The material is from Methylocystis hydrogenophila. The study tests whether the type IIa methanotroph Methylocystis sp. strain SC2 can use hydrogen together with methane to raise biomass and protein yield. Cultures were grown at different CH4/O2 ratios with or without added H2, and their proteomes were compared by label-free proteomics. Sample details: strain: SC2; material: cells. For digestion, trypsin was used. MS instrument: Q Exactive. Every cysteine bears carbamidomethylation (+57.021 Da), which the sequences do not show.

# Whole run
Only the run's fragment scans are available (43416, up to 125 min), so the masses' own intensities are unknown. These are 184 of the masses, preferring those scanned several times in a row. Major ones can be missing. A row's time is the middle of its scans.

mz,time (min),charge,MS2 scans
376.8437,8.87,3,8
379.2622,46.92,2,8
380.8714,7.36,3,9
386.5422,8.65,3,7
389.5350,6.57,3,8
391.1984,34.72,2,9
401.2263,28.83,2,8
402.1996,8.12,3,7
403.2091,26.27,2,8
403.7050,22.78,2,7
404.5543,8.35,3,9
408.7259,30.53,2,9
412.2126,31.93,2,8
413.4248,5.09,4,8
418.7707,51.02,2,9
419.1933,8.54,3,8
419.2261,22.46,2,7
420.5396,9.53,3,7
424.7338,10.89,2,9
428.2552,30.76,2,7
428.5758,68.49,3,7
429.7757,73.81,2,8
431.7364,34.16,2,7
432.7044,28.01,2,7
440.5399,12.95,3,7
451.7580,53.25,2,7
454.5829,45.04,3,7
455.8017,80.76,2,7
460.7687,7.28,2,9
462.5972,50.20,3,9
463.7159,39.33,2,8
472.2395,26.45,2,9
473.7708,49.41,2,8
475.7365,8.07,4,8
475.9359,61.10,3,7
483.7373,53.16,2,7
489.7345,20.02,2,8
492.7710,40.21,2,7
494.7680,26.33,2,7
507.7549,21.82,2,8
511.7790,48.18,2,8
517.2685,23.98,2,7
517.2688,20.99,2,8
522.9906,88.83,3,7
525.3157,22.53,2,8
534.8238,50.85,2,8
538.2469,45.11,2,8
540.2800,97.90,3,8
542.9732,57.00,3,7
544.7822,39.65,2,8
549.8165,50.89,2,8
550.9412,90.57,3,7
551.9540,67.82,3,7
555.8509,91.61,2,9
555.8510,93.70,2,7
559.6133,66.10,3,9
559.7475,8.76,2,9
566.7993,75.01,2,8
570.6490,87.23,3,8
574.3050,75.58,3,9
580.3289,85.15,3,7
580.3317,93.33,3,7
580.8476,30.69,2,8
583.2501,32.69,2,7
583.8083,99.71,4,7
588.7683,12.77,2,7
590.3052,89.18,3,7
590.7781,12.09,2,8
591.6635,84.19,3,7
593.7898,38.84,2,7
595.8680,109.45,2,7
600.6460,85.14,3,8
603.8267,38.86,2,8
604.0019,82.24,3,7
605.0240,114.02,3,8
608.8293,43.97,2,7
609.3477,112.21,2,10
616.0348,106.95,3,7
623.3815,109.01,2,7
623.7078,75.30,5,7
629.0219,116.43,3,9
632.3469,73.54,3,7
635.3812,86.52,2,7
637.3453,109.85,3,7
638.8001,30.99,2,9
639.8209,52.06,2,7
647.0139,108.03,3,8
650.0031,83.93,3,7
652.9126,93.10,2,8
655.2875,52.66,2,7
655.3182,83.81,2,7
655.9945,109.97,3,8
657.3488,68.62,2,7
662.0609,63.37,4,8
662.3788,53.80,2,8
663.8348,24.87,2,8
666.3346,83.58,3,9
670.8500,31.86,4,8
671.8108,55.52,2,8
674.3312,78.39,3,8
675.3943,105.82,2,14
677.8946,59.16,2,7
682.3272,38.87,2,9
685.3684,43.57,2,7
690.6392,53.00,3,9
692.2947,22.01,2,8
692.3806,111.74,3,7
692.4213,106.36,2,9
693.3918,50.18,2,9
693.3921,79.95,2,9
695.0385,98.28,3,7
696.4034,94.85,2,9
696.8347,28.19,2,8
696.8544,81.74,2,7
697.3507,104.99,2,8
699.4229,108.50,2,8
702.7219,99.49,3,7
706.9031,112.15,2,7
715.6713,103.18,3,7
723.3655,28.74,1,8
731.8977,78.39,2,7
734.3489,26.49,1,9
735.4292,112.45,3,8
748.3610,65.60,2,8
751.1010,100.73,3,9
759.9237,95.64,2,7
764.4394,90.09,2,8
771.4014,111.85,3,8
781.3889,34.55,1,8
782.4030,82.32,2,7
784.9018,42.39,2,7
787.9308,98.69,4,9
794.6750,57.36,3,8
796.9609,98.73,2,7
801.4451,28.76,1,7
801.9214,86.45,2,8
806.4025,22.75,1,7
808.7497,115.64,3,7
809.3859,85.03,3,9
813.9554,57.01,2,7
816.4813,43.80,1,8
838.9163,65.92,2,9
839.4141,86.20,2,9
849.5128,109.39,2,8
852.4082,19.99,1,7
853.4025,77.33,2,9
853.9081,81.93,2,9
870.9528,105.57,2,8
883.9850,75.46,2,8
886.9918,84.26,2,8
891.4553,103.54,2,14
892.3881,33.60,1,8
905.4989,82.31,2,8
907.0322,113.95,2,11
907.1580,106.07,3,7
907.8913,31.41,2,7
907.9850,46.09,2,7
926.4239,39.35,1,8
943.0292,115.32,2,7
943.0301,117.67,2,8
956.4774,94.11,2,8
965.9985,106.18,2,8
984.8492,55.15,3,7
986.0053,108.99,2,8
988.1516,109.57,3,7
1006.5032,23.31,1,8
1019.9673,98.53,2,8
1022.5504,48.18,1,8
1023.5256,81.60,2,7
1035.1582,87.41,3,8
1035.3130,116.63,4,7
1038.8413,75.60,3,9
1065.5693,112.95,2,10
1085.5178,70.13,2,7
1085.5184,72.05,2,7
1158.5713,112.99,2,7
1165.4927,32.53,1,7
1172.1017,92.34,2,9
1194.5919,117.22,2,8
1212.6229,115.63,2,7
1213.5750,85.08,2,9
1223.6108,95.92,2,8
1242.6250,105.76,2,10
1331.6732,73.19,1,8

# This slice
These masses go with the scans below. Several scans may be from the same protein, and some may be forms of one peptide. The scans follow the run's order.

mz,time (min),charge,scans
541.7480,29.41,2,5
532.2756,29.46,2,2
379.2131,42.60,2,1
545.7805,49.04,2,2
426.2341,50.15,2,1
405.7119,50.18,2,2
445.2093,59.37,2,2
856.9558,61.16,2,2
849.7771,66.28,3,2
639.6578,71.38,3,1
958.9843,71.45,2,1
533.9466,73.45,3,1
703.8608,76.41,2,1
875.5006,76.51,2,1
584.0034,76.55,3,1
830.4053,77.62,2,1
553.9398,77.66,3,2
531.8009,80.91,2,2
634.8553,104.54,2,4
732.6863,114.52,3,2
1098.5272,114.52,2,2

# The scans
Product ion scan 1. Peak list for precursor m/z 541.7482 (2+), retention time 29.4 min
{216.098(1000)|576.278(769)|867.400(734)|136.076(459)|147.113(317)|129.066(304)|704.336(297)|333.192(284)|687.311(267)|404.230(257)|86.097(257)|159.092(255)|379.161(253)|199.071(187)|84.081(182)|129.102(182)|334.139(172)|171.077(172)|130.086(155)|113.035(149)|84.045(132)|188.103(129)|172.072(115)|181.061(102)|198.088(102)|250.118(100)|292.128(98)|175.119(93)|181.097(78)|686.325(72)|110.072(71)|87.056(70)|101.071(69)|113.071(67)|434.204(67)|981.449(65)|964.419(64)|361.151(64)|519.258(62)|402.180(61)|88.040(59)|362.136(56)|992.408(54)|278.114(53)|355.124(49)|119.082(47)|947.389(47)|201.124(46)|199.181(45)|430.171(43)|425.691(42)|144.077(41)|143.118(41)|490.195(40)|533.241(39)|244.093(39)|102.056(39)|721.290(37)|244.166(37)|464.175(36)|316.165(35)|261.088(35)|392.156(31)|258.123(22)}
Assignment: TNYQGDAWK
ID confidence: near certain, 99%
Lower-ranked matches: none found
Protein: DUF2282 domain-containing protein (EHO51_05580, A0A3G8M536, Methylocystis rosea)
Assignments: {"immonium Q-NH3": 84.045, "immonium K-NH3": 84.081, "immonium N": 87.056, "immonium D": 88.040, "immonium Q": 101.071, "y1-H2O": 129.102, "y1-NH3": 130.086, "immonium Y": 136.076, "y1": 147.113, "immonium W": 159.092, "a2": 188.103, "b2-H2O": 198.088, "b2-NH3": 199.071, "b2": 216.098, "int(GDA)": 244.093, "int(NY-CO)": 250.118, "int(AW)": 258.123, "int(NY)": 278.114, "int(YQ)": 292.128, "y2-NH3": 316.165, "y2": 333.192, "b3-H2O": 361.151, "b3-NH3": 362.136, "b3": 379.161, "y3": 404.230, "y7-NH3^2": 425.691, "int(GDAW)": 430.171, "y7^2": 434.204, "int(YQGD)": 464.175, "b4-NH3": 490.195, "y4": 519.258, "precursor-NH3^2": 533.241, "y5": 576.278, "y6-H2O": 686.325, "y6-NH3": 687.311, "y6": 704.336, "y7": 867.400, "y8-NH3": 964.419, "y8": 981.449}

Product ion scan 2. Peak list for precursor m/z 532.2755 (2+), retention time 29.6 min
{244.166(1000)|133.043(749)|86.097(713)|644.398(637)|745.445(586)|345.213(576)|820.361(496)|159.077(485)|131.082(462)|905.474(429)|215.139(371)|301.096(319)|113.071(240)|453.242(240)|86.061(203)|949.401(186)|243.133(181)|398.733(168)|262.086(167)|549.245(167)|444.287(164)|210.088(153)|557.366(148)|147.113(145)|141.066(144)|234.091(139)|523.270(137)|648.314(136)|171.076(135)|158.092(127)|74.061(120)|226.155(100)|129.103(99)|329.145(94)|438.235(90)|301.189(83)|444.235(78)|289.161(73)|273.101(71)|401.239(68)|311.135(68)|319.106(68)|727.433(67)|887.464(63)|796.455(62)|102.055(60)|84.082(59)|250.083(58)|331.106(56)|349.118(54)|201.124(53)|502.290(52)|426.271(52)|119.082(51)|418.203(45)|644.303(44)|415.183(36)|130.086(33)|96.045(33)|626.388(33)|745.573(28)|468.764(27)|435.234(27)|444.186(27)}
Assignment: GTCTSIVTPK
ID confidence: near certain, 99%
Lower-ranked matches: none found
Protein: DUF2282 domain-containing protein (EHO51_05580, A0A3G8M536, Methylocystis rosea)
Assignments: {"immonium T": 74.061, "immonium K-NH3": 84.082, "immonium L/I": 86.097, "y1-H2O": 129.103, "y1-NH3": 130.086, "a2": 131.082, "immonium C(cam)": 133.043, "b2-H2O": 141.066, "y1": 147.113, "b2": 159.077, "int(SI)": 201.124, "y2-H2O": 226.155, "int(TC-CO)": 234.091, "y2": 244.166, "int(TC)": 262.086, "b3-H2O": 301.096, "b3": 319.106, "int(CTS-H2O)": 331.106, "y3": 345.213, "int(CTS)": 349.118, "int(TSIV)": 401.239, "y4-H2O": 426.271, "y8-H2O^2": 444.235, "y8^2": 453.242, "precursor-H2O^2": 523.270, "y5": 557.366, "y6-H2O": 626.388, "y6": 644.398, "y7-H2O": 727.433, "y7": 745.445, "y8-H2O": 887.464, "y8": 905.474}

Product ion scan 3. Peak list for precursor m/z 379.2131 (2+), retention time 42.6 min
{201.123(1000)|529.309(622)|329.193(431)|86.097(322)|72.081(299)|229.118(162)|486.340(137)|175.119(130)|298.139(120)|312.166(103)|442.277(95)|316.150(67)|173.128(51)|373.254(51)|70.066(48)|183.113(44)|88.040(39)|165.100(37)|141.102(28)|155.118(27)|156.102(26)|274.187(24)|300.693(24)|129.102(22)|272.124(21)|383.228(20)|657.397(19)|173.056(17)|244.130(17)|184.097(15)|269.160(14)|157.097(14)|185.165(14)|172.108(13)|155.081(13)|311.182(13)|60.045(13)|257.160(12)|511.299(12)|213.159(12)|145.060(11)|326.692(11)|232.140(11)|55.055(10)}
Assignment: DLSIPGR
ID confidence: near certain, 99%
Lower-ranked matches: none found
Protein: Glutamate synthase subunit beta (EHO51_08360, A0A3G8M486, Methylocystis rosea)
Assignments: {"immonium S": 60.045, "immonium P": 70.066, "immonium L/I": 86.097, "a1": 88.040, "int(PG)": 155.081, "y1": 175.119, "a2": 201.123, "b2": 229.118, "y2": 232.140, "b3-H2O": 298.139, "y3-H2O": 311.182, "y3-NH3": 312.166, "b3": 316.150, "y3": 329.193, "y4": 442.277, "y5-H2O": 511.299, "y5": 529.309}

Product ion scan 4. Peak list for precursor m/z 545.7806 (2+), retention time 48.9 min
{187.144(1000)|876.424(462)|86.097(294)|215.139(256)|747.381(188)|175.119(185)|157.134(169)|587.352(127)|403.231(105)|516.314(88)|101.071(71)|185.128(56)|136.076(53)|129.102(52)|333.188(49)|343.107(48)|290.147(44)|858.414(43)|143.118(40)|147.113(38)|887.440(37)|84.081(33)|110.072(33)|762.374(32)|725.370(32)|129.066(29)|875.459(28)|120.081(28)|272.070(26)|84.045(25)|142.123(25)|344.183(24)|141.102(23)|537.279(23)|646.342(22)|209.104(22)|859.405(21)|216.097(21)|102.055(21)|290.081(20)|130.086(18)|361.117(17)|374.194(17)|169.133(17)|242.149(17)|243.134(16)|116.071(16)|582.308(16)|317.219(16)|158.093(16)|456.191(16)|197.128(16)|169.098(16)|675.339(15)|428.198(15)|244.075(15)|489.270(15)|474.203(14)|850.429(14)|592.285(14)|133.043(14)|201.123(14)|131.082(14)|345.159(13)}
Assignment: TIECAIIDR
ID confidence: near certain, 99%
Lower-ranked matches: none found
Protein: Glutamate synthase subunit beta (EHO51_08360, A0A3G8M486, Methylocystis rosea)
Assignments: {"immonium E-H2O": 84.045, "immonium L/I": 86.097, "immonium E": 102.055, "immonium C(cam)": 133.043, "int(AI-CO)": 157.134, "y1-NH3": 158.093, "y1": 175.119, "int(AI)": 185.128, "a2": 187.144, "b2-H2O": 197.128, "b2": 215.139, "int(IE)": 243.134, "int(EC-H2O)": 272.070, "int(EC)": 290.081, "y2": 290.147, "int(ECA-H2O)": 343.107, "b3": 344.183, "int(CAI)": 345.159, "int(ECA)": 361.117, "y6^2": 374.194, "y3": 403.231, "int(IECA)": 474.203, "y4": 516.314, "y5": 587.352, "y6": 747.381, "y7-H2O": 858.414, "y7-NH3": 859.405, "y7": 876.424}

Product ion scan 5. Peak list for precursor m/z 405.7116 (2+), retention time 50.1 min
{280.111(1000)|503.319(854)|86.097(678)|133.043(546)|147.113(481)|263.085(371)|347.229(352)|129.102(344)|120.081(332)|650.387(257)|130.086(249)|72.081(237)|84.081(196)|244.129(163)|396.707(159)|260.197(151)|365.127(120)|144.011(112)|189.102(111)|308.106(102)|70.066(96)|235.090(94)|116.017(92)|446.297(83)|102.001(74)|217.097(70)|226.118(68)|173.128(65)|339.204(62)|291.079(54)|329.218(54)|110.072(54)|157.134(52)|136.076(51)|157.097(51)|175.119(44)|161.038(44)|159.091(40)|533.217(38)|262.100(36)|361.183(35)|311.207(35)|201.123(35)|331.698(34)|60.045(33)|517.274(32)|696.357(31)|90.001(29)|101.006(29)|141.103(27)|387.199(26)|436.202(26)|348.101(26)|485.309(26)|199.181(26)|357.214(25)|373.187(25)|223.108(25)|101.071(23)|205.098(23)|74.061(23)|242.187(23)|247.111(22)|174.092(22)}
Assignment: CFGVSLK
ID confidence: near certain, 99%
Lower-ranked matches: none found
Protein: DUF2282 domain-containing protein (EHO51_05580, A0A3G8M536, Methylocystis rosea)
Assignments: {"immonium S": 60.045, "immonium V": 72.081, "immonium K-NH3": 84.081, "immonium L/I": 86.097, "immonium F": 120.081, "y1-H2O": 129.102, "y1-NH3": 130.086, "a1": 133.043, "y1": 147.113, "int(GV)": 157.097, "int(SL-CO)": 173.128, "int(SL)": 201.123, "int(FG)": 205.098, "int(GVS-H2O)": 226.118, "y2-H2O": 242.187, "int(GVS)": 244.129, "y2": 260.197, "a2": 280.111, "b2": 308.106, "y3-H2O": 329.218, "y3": 347.229, "int(GVSL)": 357.214, "b3": 365.127, "precursor-H2O^2": 396.707, "y4": 446.297, "y5-H2O": 485.309, "y5": 503.319, "b5-H2O": 533.217, "y6": 650.387}

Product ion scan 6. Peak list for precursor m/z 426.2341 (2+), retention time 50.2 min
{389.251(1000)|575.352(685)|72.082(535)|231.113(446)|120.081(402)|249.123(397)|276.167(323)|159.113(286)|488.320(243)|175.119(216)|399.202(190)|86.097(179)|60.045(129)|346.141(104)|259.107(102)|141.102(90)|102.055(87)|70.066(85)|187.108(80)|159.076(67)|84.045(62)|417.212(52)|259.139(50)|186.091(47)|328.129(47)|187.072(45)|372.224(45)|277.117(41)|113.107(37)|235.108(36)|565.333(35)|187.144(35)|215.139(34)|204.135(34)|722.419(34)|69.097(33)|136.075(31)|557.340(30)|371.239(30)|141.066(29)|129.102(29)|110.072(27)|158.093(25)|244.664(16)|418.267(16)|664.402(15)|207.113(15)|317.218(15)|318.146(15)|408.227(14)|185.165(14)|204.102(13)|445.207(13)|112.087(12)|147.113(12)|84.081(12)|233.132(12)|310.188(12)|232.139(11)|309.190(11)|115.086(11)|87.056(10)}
Assignment: EFSVLTR
ID confidence: near certain, 99%
Lower-ranked matches: none found
Protein: Glutamate synthase subunit beta (EHO51_08360, A0A3G8M486, Methylocystis rosea)
Assignments: {"immonium S": 60.045, "immonium V": 72.082, "immonium E-H2O": 84.045, "immonium L/I": 86.097, "a1": 102.055, "immonium R-NH3": 112.087, "immonium F": 120.081, "y1-NH3": 158.093, "int(SV-CO)": 159.113, "y1": 175.119, "int(SV)": 187.108, "int(LT-CO)": 187.144, "int(FS-CO)": 207.113, "int(LT)": 215.139, "int(FS)": 235.108, "y4^2": 244.664, "a2": 249.123, "b2-H2O": 259.107, "y2-NH3": 259.139, "y2": 276.167, "b2": 277.117, "b3-H2O": 346.141, "y3-H2O": 371.239, "y3-NH3": 372.224, "y3": 389.251, "b4-H2O": 445.207, "y4": 488.320, "y5-H2O": 557.340, "y5": 575.352, "y6": 722.419}
Probably co-isolated: GEVFTLGK (2+), giving y1 147.113, b2 187.072, y2 204.135, y3 317.218, y4 418.267, y5 565.333, y6 664.402

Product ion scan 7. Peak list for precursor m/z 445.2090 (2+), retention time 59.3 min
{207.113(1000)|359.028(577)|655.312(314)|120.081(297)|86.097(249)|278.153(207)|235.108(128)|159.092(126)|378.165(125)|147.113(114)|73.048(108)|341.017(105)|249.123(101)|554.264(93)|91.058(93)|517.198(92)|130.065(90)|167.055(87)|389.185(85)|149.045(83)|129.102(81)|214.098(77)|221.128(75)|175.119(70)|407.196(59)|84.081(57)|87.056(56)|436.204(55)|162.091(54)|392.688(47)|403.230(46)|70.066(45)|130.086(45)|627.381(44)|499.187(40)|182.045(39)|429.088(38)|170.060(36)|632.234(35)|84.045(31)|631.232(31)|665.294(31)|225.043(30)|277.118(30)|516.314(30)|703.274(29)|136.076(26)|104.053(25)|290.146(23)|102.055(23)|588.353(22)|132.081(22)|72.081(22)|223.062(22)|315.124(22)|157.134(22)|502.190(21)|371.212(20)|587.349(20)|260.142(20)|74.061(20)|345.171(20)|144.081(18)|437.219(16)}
Assignment: SFTFEMK
ID confidence: near certain, 99%
Lower-ranked matches: none found
Protein: Large ribosomal subunit protein uL11 (rplK, A0A3G8M921, Methylocystis rosea)
Assignments: {"immonium T": 74.061, "immonium E-H2O": 84.045, "immonium K-NH3": 84.081, "immonium E": 102.055, "immonium M": 104.053, "immonium F": 120.081, "y1-H2O": 129.102, "y1-NH3": 130.086, "y1": 147.113, "a2": 207.113, "int(FT-CO)": 221.128, "b2": 235.108, "int(FT)": 249.123, "y2-H2O": 260.142, "int(FE)": 277.118, "y2": 278.153, "int(TFE)": 378.165, "y3-H2O": 389.185, "y6-H2O^2": 392.688, "y3": 407.196, "precursor-H2O^2": 436.204, "y4": 554.264, "y5": 655.312}
Probably co-isolated: DRDDELAILDR (3+), giving y1 175.119, y2 290.146, y3 403.230, b4 502.190, y4 516.314, y5 587.349, b5 631.232

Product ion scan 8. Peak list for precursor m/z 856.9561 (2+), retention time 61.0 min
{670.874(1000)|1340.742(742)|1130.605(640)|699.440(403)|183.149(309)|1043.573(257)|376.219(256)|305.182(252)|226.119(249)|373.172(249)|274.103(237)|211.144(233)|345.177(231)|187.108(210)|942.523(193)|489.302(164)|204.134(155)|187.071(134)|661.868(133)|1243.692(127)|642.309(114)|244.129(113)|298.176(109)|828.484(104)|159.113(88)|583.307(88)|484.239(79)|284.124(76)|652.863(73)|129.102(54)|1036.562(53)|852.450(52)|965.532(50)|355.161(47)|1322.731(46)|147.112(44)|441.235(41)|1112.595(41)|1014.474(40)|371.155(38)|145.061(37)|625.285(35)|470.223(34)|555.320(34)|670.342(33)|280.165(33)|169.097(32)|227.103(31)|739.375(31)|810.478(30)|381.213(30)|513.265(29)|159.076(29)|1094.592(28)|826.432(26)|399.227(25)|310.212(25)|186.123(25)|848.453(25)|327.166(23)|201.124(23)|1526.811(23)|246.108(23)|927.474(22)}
Assignment: VSGEPLSTNEPILATGK
ID confidence: near certain, 99%
Lower-ranked matches: none found
Protein: Glutamate synthase subunit beta (EHO51_08360, A0A3G8M486, Methylocystis rosea)
Assignments: {"y1-H2O": 129.102, "int(SG)": 145.061, "y1": 147.112, "int(TG)": 159.076, "a2": 159.113, "b2-H2O": 169.097, "int(PL-CO)": 183.149, "y2-H2O": 186.123, "int(GE)": 187.071, "b2": 187.108, "int(LS)": 201.124, "y2": 204.134, "int(PL)": 211.144, "b3-H2O": 226.119, "int(EP)": 227.103, "b3": 244.129, "int(SGE)": 274.103, "int(PLS-H2O)": 280.165, "int(GEP)": 284.124, "int(PLS)": 298.176, "y3": 305.182, "a4": 345.177, "b4-H2O": 355.161, "int(SGEP)": 371.155, "b4": 373.172, "y4": 376.219, "int(PLST)": 399.227, "b5": 470.223, "y5": 489.302, "int(PLSTN)": 513.265, "b6": 583.307, "int(PLSTNE)": 642.309, "y13-H2O^2": 661.868, "b7": 670.342, "y13^2": 670.874, "y7": 699.440, "y8-H2O": 810.478, "y8": 828.484, "y9": 942.523, "b10": 1014.474, "y10": 1043.573, "y11-H2O": 1112.595, "y11": 1130.605, "y12": 1243.692, "y13-H2O": 1322.731, "y13": 1340.742, "y15": 1526.811}

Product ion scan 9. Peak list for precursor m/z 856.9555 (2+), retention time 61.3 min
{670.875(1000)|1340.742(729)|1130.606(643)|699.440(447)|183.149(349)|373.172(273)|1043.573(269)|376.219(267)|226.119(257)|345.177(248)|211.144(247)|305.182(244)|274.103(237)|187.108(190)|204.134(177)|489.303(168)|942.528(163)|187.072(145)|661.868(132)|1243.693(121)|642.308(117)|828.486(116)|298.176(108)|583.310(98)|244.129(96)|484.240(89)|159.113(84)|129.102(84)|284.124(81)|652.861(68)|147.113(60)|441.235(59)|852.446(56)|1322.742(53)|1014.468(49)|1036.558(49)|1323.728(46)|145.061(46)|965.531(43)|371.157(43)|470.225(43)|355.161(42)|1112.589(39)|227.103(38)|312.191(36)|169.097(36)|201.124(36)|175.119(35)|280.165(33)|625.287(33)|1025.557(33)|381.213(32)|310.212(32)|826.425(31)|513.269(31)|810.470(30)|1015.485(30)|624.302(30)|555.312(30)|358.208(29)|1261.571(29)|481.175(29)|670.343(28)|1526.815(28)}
Same precursor as scan 8 and at about the same time. Recurring here: scan 8's y8, y9, y10, y11, y12, y13, y13^2 and y15.
Assignment: VSGEPLSTNEPILATGK
ID confidence: near certain, 99%
Lower-ranked matches: none found
Protein: Glutamate synthase subunit beta (EHO51_08360, A0A3G8M486, Methylocystis rosea)
Assignments: {"y1-H2O": 129.102, "int(SG)": 145.061, "y1": 147.113, "a2": 159.113, "b2-H2O": 169.097, "int(PL-CO)": 183.149, "int(GE)": 187.072, "b2": 187.108, "int(LS)": 201.124, "y2": 204.134, "int(PL)": 211.144, "b3-H2O": 226.119, "int(EP)": 227.103, "b3": 244.129, "int(SGE)": 274.103, "int(PLS-H2O)": 280.165, "int(GEP)": 284.124, "int(PLS)": 298.176, "y3": 305.182, "a4": 345.177, "b4-H2O": 355.161, "y4-H2O": 358.208, "int(SGEP)": 371.157, "b4": 373.172, "y4": 376.219, "b5": 470.225, "y5": 489.303, "int(PLSTN)": 513.269, "a6": 555.312, "b6": 583.310, "int(PLSTNE)": 642.308, "y13-H2O^2": 661.868, "b7": 670.343, "y13^2": 670.875, "y7": 699.440, "y8-H2O": 810.470, "y8": 828.486, "y9": 942.528, "b10": 1014.468, "y10-H2O": 1025.557, "y10": 1043.573, "y11-H2O": 1112.589, "y11": 1130.606, "y12": 1243.693, "y13-H2O": 1322.742, "y13": 1340.742, "y15": 1526.815}

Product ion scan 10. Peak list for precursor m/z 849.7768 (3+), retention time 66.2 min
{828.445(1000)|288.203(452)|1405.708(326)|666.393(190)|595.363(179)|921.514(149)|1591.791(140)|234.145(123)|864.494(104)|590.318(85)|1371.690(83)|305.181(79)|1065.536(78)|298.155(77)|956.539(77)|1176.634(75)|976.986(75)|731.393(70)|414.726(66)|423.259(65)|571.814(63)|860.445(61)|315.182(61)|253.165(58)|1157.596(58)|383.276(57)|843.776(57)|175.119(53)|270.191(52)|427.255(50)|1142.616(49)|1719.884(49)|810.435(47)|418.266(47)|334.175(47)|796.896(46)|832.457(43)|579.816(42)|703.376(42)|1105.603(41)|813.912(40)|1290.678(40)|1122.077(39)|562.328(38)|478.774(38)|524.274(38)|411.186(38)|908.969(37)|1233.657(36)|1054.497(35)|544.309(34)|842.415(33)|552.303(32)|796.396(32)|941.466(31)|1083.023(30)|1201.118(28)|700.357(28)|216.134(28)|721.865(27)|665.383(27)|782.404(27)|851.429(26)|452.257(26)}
Assignment: unassigned

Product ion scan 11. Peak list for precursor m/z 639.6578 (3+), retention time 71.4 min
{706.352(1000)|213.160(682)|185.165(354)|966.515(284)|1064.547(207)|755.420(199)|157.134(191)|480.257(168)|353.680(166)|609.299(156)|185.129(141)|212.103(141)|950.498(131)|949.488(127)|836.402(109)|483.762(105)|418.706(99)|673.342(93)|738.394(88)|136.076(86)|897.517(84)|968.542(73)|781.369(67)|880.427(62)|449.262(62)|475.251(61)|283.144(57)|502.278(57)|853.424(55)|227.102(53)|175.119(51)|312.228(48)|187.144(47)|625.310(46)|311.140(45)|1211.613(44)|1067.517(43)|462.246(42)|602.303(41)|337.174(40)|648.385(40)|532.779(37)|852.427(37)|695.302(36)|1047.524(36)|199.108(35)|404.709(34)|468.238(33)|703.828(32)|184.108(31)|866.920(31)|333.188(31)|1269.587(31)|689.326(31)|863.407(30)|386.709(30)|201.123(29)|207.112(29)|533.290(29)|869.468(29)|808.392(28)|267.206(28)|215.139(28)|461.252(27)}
Assignment: ALVNLHSTNNFPEFTGR
ID confidence: near certain, 99%
Lower-ranked matches: none found
Protein: Glutamate synthase subunit beta (EHO51_08360, A0A3G8M486, Methylocystis rosea)
Assignments: {"a2": 157.134, "y1": 175.119, "b2": 185.129, "int(LV-CO)": 185.165, "int(PE-CO)": 199.108, "int(LV)": 213.160, "int(PE)": 227.102, "y3": 333.188, "y6^2": 353.680, "y4-H2O": 462.246, "y4": 480.257, "b10^2": 532.779, "y5": 609.299, "b6": 648.385, "y6-NH3": 689.326, "y12^2": 703.828, "y6": 706.352, "y14-H2O^2": 808.392, "y7-NH3": 836.402, "y7": 853.424, "y15^2": 866.920, "b9": 950.498, "b10-NH3": 1047.524, "b10": 1064.547, "b11": 1211.613, "y11": 1269.587}

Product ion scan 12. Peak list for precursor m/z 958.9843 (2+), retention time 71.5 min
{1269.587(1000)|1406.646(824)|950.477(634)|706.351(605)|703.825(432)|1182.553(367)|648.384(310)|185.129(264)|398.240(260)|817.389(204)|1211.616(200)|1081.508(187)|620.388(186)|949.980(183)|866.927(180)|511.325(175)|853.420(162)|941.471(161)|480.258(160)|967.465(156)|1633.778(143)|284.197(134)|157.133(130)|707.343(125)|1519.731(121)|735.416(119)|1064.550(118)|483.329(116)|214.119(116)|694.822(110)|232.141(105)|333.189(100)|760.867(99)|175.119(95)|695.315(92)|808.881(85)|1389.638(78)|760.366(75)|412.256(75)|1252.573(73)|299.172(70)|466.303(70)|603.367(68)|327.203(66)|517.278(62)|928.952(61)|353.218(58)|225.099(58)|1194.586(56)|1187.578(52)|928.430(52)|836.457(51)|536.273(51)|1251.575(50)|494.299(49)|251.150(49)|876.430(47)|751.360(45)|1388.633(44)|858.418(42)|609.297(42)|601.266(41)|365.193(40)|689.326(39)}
The same neutral mass as scan 11, at another charge and at about the same time. Shared peaks include that scan's y3, y4, y5, y6, y7, y11, y12^2 and y15^2.
Assignment: ALVNLHSTNNFPEFTGR
ID confidence: near certain, 99%
Lower-ranked matches: none found
Protein: Glutamate synthase subunit beta (EHO51_08360, A0A3G8M486, Methylocystis rosea)
Assignments: {"a2": 157.133, "y1": 175.119, "b2": 185.129, "int(VN)": 214.119, "int(HS)": 225.099, "y2": 232.141, "int(LH)": 251.150, "b3": 284.197, "int(LVN)": 327.203, "y3": 333.189, "int(NLH)": 365.193, "b4": 398.240, "y4": 480.258, "a5": 483.329, "b5-NH3": 494.299, "b5": 511.325, "y5": 609.297, "a6": 620.388, "b6": 648.384, "y6-NH3": 689.326, "y12-H2O^2": 694.822, "y12-NH3^2": 695.315, "y12^2": 703.825, "y6": 706.351, "b7": 735.416, "y13-H2O^2": 751.360, "y13^2": 760.366, "y13^2 13C": 760.867, "y14-NH3^2": 808.881, "y14^2": 817.389, "b8": 836.457, "y7": 853.420, "y15-NH3^2": 858.418, "y15^2": 866.927, "precursor-H2O^2": 949.980, "precursor-NH3^2": 950.477, "y8": 967.465, "b10": 1064.550, "y9": 1081.508, "y10": 1182.553, "b11-NH3": 1194.586, "b11": 1211.616, "y11-H2O": 1251.575, "y11-NH3": 1252.573, "y11": 1269.587, "y12-H2O": 1388.633, "y12": 1406.646, "y13": 1519.731, "y14": 1633.778}

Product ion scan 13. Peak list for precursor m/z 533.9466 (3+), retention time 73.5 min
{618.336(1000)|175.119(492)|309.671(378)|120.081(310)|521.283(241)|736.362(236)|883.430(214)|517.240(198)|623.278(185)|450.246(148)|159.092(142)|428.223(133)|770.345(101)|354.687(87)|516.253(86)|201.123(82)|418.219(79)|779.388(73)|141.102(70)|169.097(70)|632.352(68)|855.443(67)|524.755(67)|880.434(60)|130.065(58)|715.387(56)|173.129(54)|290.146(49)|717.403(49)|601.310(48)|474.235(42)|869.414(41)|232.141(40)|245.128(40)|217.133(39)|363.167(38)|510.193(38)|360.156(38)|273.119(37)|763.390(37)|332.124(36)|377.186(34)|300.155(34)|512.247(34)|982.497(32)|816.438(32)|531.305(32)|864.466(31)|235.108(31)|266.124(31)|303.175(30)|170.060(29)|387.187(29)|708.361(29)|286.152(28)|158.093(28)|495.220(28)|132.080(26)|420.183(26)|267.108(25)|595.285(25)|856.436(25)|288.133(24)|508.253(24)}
Assignment: no reliable match
Seems to contain ions of: WTM[Oxidation]TIWGR (2+), giving y1 175.119, y2 232.141, b2 288.133, y3 418.219, y4 531.305, y5 632.352, y6 779.388, y7 880.434

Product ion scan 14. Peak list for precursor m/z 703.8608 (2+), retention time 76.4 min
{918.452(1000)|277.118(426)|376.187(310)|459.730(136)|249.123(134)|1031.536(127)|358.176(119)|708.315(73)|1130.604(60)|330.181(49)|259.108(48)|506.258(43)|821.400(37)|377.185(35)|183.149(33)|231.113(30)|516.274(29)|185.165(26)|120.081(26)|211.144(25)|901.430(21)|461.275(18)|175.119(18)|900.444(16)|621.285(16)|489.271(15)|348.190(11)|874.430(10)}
Assignment: EFVIPLSDETTR
ID confidence: near certain, 99%
Lower-ranked matches: none found
Protein: Glutamate synthase subunit beta (EHO51_08360, A0A3G8M486, Methylocystis rosea)
Assignments: {"immonium F": 120.081, "y1": 175.119, "int(IP-CO)": 183.149, "int(IP)": 211.144, "a2": 249.123, "b2-H2O": 259.108, "b2": 277.118, "a3": 348.190, "b3-H2O": 358.176, "b3": 376.187, "y8^2": 459.730, "a4": 461.275, "b4": 489.271, "y4": 506.258, "y9^2": 516.274, "y5": 621.285, "y6": 708.315, "y7": 821.400, "y8-H2O": 900.444, "y8-NH3": 901.430, "y8": 918.452, "y9": 1031.536, "y10": 1130.604}

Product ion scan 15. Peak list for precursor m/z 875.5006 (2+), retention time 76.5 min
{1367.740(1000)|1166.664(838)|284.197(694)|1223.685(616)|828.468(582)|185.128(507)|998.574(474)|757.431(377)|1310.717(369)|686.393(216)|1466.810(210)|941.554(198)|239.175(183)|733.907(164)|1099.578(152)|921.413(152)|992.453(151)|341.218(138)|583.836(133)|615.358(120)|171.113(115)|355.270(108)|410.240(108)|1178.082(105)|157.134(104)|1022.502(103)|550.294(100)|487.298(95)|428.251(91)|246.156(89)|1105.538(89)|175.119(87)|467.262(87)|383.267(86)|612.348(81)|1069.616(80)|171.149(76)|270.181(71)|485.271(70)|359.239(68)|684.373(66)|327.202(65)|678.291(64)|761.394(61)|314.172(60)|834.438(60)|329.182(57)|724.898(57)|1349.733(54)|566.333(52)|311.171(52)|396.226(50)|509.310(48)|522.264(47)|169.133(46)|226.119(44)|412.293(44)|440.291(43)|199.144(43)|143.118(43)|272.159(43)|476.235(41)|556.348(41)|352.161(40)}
Assignment: IAVVGSGPAGLAAAQQLAR
ID confidence: near certain, 99%
Lower-ranked matches: none found
Protein: Glutamate synthase subunit beta (EHO51_08360, A0A3G8M486, Methylocystis rosea)
Assignments: {"a2": 157.134, "int(VV-CO)": 171.149, "y1": 175.119, "b2": 185.128, "int(VV)": 199.144, "int(GPA)": 226.119, "y2": 246.156, "int(AVV)": 270.181, "b3": 284.197, "int(AVVG)": 327.202, "a4": 355.270, "y3": 359.239, "b4": 383.267, "int(PAGLA)": 410.240, "a5": 412.293, "b5": 440.291, "y4": 487.298, "b6-H2O": 509.310, "b7-H2O": 566.333, "y12^2": 583.836, "y13^2": 612.348, "y5": 615.358, "y15^2": 684.373, "y6": 686.393, "y16-H2O^2": 724.898, "y16^2": 733.907, "y7": 757.431, "y8": 828.468, "y9": 941.554, "y10": 998.574, "y11": 1069.616, "y12": 1166.664, "y13": 1223.685, "y14": 1310.717, "y15-H2O": 1349.733, "y15": 1367.740, "y16": 1466.810}
Probably co-isolated: VATPVNWRPGDDVIIAGSVSDEEAK (3+), giving b2 171.113, b3 272.159, y4 476.235, y6 678.291, y9 921.413, y10 992.453, y11 1105.538

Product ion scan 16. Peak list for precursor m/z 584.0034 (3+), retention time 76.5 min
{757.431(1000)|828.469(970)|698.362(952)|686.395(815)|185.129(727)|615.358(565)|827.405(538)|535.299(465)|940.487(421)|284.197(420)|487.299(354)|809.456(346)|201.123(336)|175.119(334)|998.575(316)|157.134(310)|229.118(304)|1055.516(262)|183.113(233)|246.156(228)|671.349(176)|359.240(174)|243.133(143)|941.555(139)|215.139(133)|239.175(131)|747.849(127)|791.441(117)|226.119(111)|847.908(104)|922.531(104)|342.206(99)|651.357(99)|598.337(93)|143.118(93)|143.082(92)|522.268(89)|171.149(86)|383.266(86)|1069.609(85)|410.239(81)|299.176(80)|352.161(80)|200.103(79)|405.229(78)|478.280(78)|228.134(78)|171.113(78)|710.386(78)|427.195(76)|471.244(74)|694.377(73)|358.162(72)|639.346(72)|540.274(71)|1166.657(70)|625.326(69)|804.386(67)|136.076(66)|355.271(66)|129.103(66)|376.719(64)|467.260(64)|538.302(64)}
The same neutral mass as scan 15, at another charge and at about the same time. Recurring here: that scan's y5, y6, y7, y8, y9, y10, y11 and y12.
Assignment: IAVVGSGPAGLAAAQQLAR
ID confidence: near certain, 99%
Lower-ranked matches: none found
Protein: Glutamate synthase subunit beta (EHO51_08360, A0A3G8M486, Methylocystis rosea)
Assignments: {"int(AA)": 143.082, "int(AV-CO)": 143.118, "a2": 157.134, "int(AV)": 171.113, "y1": 175.119, "b2": 185.129, "int(AQ)": 200.103, "int(GPA)": 226.119, "y2": 246.156, "b3": 284.197, "a4": 355.271, "y3": 359.240, "b4": 383.266, "int(PAGLA)": 410.239, "y4": 487.299, "y5-NH3": 598.337, "y5": 615.358, "y6": 686.395, "y7": 757.431, "b10-H2O": 791.441, "b10": 809.456, "y8": 828.469, "b11": 922.531, "y9": 941.555, "y10": 998.575, "y11": 1069.609, "y12": 1166.657}
Probably co-isolated: LDLEYGGVFR (2+), giving b2 229.118, b4 471.244, y4 478.280, y5 535.299, y6 698.362, y7 827.405, y8 940.487, y9 1055.516

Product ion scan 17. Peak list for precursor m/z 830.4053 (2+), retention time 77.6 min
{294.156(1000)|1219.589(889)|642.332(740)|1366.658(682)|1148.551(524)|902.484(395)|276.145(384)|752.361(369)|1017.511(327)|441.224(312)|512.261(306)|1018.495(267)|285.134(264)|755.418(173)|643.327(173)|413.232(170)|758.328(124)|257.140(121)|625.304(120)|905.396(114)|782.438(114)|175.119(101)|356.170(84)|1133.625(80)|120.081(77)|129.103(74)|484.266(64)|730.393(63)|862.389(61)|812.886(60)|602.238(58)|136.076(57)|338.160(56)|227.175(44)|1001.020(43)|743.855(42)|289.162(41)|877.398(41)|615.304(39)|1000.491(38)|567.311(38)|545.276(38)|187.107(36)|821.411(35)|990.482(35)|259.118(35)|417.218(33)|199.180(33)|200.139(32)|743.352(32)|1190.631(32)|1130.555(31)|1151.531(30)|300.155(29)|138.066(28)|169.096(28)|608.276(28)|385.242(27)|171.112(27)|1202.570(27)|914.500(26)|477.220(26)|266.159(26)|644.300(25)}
Assignment: GVHFAMDFLPQQNR
ID confidence: near certain, 99%
Lower-ranked matches: none found
Protein: Glutamate synthase subunit beta (EHO51_08360, A0A3G8M486, Methylocystis rosea)
Assignments: {"immonium F": 120.081, "a2": 129.103, "y1": 175.119, "int(HF-CO)": 257.140, "a3": 266.159, "b3-H2O": 276.145, "int(HF)": 285.134, "y2": 289.162, "b3": 294.156, "int(HFA)": 356.170, "a4": 413.232, "y3": 417.218, "b4": 441.224, "a5": 484.266, "b5": 512.261, "y4": 545.276, "y5-NH3": 625.304, "y5": 642.332, "b13^2": 743.352, "y12-NH3^2": 743.855, "y12^2": 752.361, "y6": 755.418, "b7": 758.328, "a8": 877.398, "y7": 902.484, "b8": 905.396, "y8-NH3": 1000.491, "y8": 1017.511, "y9": 1148.551, "y10-NH3": 1202.570, "y10": 1219.589, "y11": 1366.658}

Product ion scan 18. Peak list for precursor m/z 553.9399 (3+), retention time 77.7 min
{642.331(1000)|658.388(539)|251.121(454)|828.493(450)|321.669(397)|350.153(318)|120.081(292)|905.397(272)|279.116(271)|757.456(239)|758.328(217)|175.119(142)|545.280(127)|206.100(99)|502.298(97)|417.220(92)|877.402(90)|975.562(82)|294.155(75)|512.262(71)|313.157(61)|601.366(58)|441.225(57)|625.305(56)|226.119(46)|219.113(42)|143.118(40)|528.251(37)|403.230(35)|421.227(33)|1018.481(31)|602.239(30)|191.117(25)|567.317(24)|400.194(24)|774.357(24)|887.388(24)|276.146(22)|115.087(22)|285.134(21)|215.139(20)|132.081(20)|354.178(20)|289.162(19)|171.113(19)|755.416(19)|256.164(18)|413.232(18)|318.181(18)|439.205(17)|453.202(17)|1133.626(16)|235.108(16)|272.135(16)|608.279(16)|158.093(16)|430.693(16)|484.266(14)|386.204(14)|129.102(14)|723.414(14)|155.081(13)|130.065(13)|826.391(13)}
Same neutral mass as scan 17, in a different charge state and at about the same time. Shared peaks include scan 17's b7, b8, y1, y2, y3, y4, y5 and y6.
Assignment: GVHFAMDFLPQQNR
ID confidence: near certain, 99%
Lower-ranked matches: none found
Protein: Glutamate synthase subunit beta (EHO51_08360, A0A3G8M486, Methylocystis rosea)
Assignments: {"immonium F": 120.081, "a2": 129.102, "y1-NH3": 158.093, "y1": 175.119, "int(FA-CO)": 191.117, "int(FA)": 219.113, "int(PQ)": 226.119, "y2-NH3": 272.135, "b3-H2O": 276.146, "int(HF)": 285.134, "y2": 289.162, "b3": 294.155, "y5-NH3^2": 313.157, "y5^2": 321.669, "int(PQQ)": 354.178, "y3-NH3": 400.194, "a4": 413.232, "y3": 417.220, "b4": 441.225, "b8^2": 453.202, "a5": 484.266, "b5": 512.262, "y4-NH3": 528.251, "y4": 545.280, "y5-NH3": 625.305, "y5": 642.331, "y6": 755.416, "b7": 758.328, "a8": 877.402, "b8-H2O": 887.388, "b8": 905.397, "b9": 1018.481}
Probably co-isolated: MFAVGVVIDR (2+), giving b2 279.116, b3 350.153, y3 403.230, y4 502.298, y5 601.366, y6 658.388, y7 757.456, y8 828.493, y9 975.562

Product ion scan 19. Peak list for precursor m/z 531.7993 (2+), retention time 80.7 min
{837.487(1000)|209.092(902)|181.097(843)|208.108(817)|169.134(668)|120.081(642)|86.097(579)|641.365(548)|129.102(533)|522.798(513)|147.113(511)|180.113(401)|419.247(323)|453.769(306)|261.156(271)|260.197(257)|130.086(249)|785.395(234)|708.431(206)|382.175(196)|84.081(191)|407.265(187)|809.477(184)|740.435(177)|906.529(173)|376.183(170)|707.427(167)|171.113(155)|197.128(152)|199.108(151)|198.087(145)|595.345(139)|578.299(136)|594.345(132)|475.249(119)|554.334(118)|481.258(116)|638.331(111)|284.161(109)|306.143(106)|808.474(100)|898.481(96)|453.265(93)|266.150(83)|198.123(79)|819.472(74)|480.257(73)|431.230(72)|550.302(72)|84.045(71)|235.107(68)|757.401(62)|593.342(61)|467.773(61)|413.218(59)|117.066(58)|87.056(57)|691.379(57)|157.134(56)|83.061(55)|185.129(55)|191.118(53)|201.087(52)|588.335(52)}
Assignment: QPPVSFFLK
ID confidence: very likely, 90%
Lower-ranked matches: none found
Protein: Large ribosomal subunit protein uL11 (rplK, A0A3G8M921, Methylocystis rosea)
Assignments: {"immonium Q-NH3": 84.045, "immonium K-NH3": 84.081, "immonium L/I": 86.097, "immonium F": 120.081, "y1-H2O": 129.102, "y1-NH3": 130.086, "y1": 147.113, "int(PV-CO)": 169.134, "int(PV)": 197.128, "a2": 198.123, "b2-H2O": 208.108, "b2-NH3": 209.092, "int(SF)": 235.107, "y2": 260.197, "int(PVS-H2O)": 266.150, "int(PVS)": 284.161, "b3-NH3": 306.143, "int(SFF)": 382.175, "y3": 407.265, "y7^2": 419.247, "int(PVSF)": 431.230, "y8^2": 467.773, "precursor-H2O^2": 522.798, "y4": 554.334, "int(PVSFF)": 578.299, "b6-H2O": 638.331, "y5": 641.365, "int(PVSFFL)": 691.379, "y6": 740.435, "b7-H2O": 785.395, "y7-H2O": 819.472, "y7": 837.487, "b8-H2O": 898.481}

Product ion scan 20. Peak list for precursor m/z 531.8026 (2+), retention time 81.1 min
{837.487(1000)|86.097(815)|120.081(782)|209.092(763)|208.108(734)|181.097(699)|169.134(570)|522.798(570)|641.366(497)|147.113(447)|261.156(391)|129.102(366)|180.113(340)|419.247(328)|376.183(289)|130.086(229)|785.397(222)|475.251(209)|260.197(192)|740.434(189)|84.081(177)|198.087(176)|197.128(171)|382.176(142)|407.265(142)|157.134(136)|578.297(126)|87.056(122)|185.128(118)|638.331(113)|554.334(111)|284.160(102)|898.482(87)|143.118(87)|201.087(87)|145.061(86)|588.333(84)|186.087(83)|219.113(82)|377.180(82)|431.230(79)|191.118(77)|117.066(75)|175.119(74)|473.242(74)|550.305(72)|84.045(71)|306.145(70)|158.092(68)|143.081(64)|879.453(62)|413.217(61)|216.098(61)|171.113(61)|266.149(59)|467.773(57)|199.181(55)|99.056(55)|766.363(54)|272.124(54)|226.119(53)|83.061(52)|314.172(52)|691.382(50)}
The same precursor as scan 19 and at about the same time. Shared peaks include that scan's y2, y3, y4, y5, y6, y7, y7^2 and y8^2.
Assignment: QPPVSFFLK
ID confidence: near certain, 99%
Lower-ranked matches: none found
Protein: Large ribosomal subunit protein uL11 (rplK, A0A3G8M921, Methylocystis rosea)
Assignments: {"immonium Q-NH3": 84.045, "immonium K-NH3": 84.081, "immonium L/I": 86.097, "immonium F": 120.081, "y1-H2O": 129.102, "y1-NH3": 130.086, "y1": 147.113, "int(PV-CO)": 169.134, "int(PV)": 197.128, "b2-H2O": 208.108, "b2-NH3": 209.092, "b2": 226.119, "y2": 260.197, "int(PVS-H2O)": 266.149, "int(PVS)": 284.160, "b3-NH3": 306.145, "int(SFF)": 382.176, "y3": 407.265, "y7^2": 419.247, "int(PVSF)": 431.230, "y8^2": 467.773, "precursor-H2O^2": 522.798, "y4": 554.334, "int(PVSFF)": 578.297, "b6-H2O": 638.331, "y5": 641.366, "int(PVSFFL)": 691.382, "y6": 740.434, "b7-H2O": 785.397, "y7": 837.487, "b8-H2O": 898.482}

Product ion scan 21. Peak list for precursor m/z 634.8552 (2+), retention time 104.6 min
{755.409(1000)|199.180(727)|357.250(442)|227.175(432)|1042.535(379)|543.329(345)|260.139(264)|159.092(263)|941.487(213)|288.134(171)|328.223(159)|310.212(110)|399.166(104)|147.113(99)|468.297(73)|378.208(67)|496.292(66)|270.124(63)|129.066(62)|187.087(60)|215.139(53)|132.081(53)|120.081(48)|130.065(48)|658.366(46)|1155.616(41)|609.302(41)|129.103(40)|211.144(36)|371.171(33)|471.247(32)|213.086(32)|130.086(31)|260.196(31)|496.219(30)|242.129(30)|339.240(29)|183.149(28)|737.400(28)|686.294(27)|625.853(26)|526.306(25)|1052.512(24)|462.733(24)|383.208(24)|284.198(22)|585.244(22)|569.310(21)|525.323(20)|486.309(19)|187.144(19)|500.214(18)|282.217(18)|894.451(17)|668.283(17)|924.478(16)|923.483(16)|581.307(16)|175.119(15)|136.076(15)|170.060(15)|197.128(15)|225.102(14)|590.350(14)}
Assignment: LLTWPDWPLK
ID confidence: near certain, 99%
Lower-ranked matches: none found
Protein: Glutamate synthase subunit beta (EHO51_08360, A0A3G8M486, Methylocystis rosea)
Assignments: {"y1-H2O": 129.103, "y1-NH3": 130.086, "y1": 147.113, "immonium W": 159.092, "int(PL-CO)": 183.149, "int(LT-CO)": 187.144, "int(LT-H2O)": 197.128, "a2": 199.180, "int(PL)": 211.144, "int(PD)": 213.086, "int(LT)": 215.139, "b2": 227.175, "int(TW-CO)": 260.139, "y2": 260.196, "int(TW-H2O)": 270.124, "int(TW)": 288.134, "b3-H2O": 310.212, "b3": 328.223, "y3-H2O": 339.240, "y3": 357.250, "y6^2": 378.208, "int(WPD)": 399.166, "y7-NH3^2": 462.733, "y7^2": 471.247, "int(PDWP)": 496.219, "b4-H2O": 496.292, "int(TWPD)": 500.214, "y4-NH3": 526.306, "y4": 543.329, "y9-H2O^2": 569.310, "int(WPDW)": 585.244, "int(PDWPL)": 609.302, "precursor-H2O^2": 625.853, "y6-H2O": 737.400, "y6": 755.409, "b7-H2O": 894.451, "y7-H2O": 923.483, "y7": 941.487, "y8": 1042.535, "y9": 1155.616}

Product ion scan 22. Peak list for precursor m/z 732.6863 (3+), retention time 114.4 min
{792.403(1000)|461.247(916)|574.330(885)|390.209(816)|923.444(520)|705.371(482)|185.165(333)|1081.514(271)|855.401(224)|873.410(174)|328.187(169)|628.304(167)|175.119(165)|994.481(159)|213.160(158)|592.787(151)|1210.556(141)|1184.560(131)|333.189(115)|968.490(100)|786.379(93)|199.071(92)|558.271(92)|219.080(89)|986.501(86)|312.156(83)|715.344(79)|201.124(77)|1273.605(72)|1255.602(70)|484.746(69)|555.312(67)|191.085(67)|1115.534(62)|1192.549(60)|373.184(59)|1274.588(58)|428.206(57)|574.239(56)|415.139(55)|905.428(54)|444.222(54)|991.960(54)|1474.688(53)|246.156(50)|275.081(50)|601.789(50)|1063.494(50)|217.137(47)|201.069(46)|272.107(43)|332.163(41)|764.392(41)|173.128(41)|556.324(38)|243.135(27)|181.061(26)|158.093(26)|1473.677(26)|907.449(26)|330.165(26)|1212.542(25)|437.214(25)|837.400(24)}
Assignment: IVDLNCASIESAMSMIAGSAR
ID confidence: near certain, 99%
Lower-ranked matches: none found
Protein: Large ribosomal subunit protein uL11 (rplK, A0A3G8M921, Methylocystis rosea)
Assignments: {"y1-NH3": 158.093, "int(SI-CO)": 173.128, "y1": 175.119, "a2": 185.165, "int(MS-CO)": 191.085, "int(MS-H2O)": 201.069, "int(SI)": 201.124, "b2": 213.160, "int(MS)": 219.080, "int(IE)": 243.135, "y2": 246.156, "int(NC)": 275.081, "int(SIE-H2O)": 312.156, "b3": 328.187, "int(SIE)": 330.165, "int(SMI)": 332.163, "y3": 333.189, "y4-NH3": 373.184, "y4": 390.209, "y5-NH3": 444.222, "y5": 461.247, "b5": 555.312, "y6-H2O": 556.324, "y6": 574.330, "y7": 705.371, "b6": 715.344, "b7": 786.379, "y8": 792.403, "b8-H2O": 855.401, "b8": 873.410, "y9-H2O": 905.428, "y9": 923.444, "b9-H2O": 968.490, "b9": 986.501, "y10": 994.481, "y11-H2O": 1063.494, "y11": 1081.514, "b10": 1115.534, "b11-H2O": 1184.560, "y12-H2O": 1192.549, "y12": 1210.556, "b12-H2O": 1255.602, "b12": 1273.605, "b14-H2O": 1473.677}

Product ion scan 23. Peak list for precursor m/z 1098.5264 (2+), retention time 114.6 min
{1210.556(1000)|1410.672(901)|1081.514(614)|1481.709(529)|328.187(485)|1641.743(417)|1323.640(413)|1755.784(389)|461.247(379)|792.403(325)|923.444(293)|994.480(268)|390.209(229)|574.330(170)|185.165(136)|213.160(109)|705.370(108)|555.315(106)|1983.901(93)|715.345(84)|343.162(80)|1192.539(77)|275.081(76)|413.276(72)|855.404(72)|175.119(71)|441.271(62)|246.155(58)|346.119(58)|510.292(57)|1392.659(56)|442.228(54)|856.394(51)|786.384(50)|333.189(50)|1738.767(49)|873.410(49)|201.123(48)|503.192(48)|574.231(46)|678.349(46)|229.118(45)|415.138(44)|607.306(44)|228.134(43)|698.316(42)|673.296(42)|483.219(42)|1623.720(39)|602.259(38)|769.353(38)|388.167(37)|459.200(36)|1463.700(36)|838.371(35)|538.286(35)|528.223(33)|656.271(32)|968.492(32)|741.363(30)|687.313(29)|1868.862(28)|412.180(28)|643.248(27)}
The same neutral mass as scan 22, in a different charge state and at about the same time. The peaks in common include that scan's y5, y6, y7, y8, y9, y10, y11 and y12.
Assignment: IVDLNCASIESAMSMIAGSAR
ID confidence: near certain, 99%
Lower-ranked matches: none found
Protein: Large ribosomal subunit protein uL11 (rplK, A0A3G8M921, Methylocystis rosea)
Assignments: {"y1": 175.119, "a2": 185.165, "int(SI)": 201.123, "b2": 213.160, "int(LN)": 228.134, "int(DL)": 229.118, "y2": 246.155, "int(NC)": 275.081, "b3": 328.187, "y3": 333.189, "int(DLN)": 343.162, "int(NCA)": 346.119, "int(LNC)": 388.167, "y4": 390.209, "a4": 413.276, "b4": 441.271, "int(VDLN)": 442.228, "int(LNCA)": 459.200, "y5": 461.247, "int(DLNC)": 503.192, "b5-NH3": 538.286, "b5": 555.315, "y6": 574.330, "b6-NH3": 698.316, "y7": 705.370, "b6": 715.345, "y15^2": 741.363, "b7-NH3": 769.353, "b7": 786.384, "y8": 792.403, "b8-H2O": 855.404, "b8-NH3": 856.394, "b8": 873.410, "y9": 923.444, "b9-H2O": 968.492, "y10": 994.480, "y11": 1081.514, "y12-H2O": 1192.539, "y12": 1210.556, "y13": 1323.640, "y14-H2O": 1392.659, "y14": 1410.672, "y15-H2O": 1463.700, "y15": 1481.709, "y16-H2O": 1623.720, "y16": 1641.743, "y17-NH3": 1738.767, "y17": 1755.784, "y18": 1868.862, "y19": 1983.901}

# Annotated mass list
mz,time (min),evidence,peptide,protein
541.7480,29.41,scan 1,TNYQGDAWK,DUF2282 domain-containing protein (A0A3G8M536)
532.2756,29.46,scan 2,GTCTSIVTPK,DUF2282 domain-containing protein (A0A3G8M536)
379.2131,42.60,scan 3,DLSIPGR,Glutamate synthase subunit beta (A0A3G8M486)
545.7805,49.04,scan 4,TIECAIIDR,Glutamate synthase subunit beta (A0A3G8M486)
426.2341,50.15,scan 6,EFSVLTR,Glutamate synthase subunit beta (A0A3G8M486)
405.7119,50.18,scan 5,CFGVSLK,DUF2282 domain-containing protein (A0A3G8M536)
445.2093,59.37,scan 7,SFTFEMK,rplK
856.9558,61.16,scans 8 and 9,VSGEPLSTNEPILATGK,Glutamate synthase subunit beta (A0A3G8M486)
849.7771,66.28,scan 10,unassigned,-
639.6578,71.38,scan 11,ALVNLHSTNNFPEFTGR,Glutamate synthase subunit beta (A0A3G8M486)
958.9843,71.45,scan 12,ALVNLHSTNNFPEFTGR,Glutamate synthase subunit beta (A0A3G8M486)
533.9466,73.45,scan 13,unassigned,-
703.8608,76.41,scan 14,EFVIPLSDETTR,Glutamate synthase subunit beta (A0A3G8M486)
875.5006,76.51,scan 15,IAVVGSGPAGLAAAQQLAR,Glutamate synthase subunit beta (A0A3G8M486)
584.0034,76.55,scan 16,IAVVGSGPAGLAAAQQLAR,Glutamate synthase subunit beta (A0A3G8M486)
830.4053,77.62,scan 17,GVHFAMDFLPQQNR,Glutamate synthase subunit beta (A0A3G8M486)
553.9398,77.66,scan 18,GVHFAMDFLPQQNR,Glutamate synthase subunit beta (A0A3G8M486)
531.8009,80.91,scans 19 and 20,QPPVSFFLK,rplK
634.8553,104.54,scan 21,LLTWPDWPLK,Glutamate synthase subunit beta (A0A3G8M486)
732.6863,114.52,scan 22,IVDLNCASIESAMSMIAGSAR,rplK
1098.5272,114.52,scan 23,IVDLNCASIESAMSMIAGSAR,rplK

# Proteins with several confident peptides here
- Scans 1, 2 and 5: 3 peptides of DUF2282 domain-containing protein (EHO51_05580, A0A3G8M536, Methylocystis rosea). These scans cover residues 35-41, 60-68 and 73-82 of its 92 residues.
- Scans 3, 4, 6, 8, 9, 11, 12, 14, 15, 16, 17, 18 and 21: 9 peptides of Glutamate synthase subunit beta (EHO51_08360, A0A3G8M486, Methylocystis rosea). These scans cover residues 29-40, 79-95, 118-126, 146-164, 243-249, 253-266, 268-284, 326-335 and 349-355 of its 472 residues.
- Scans 7, 19, 20, 22 and 23: 3 peptides of Large ribosomal subunit protein uL11 (rplK, A0A3G8M921, Methylocystis rosea). These scans cover residues 66-81 and 120-140 of its 148 residues.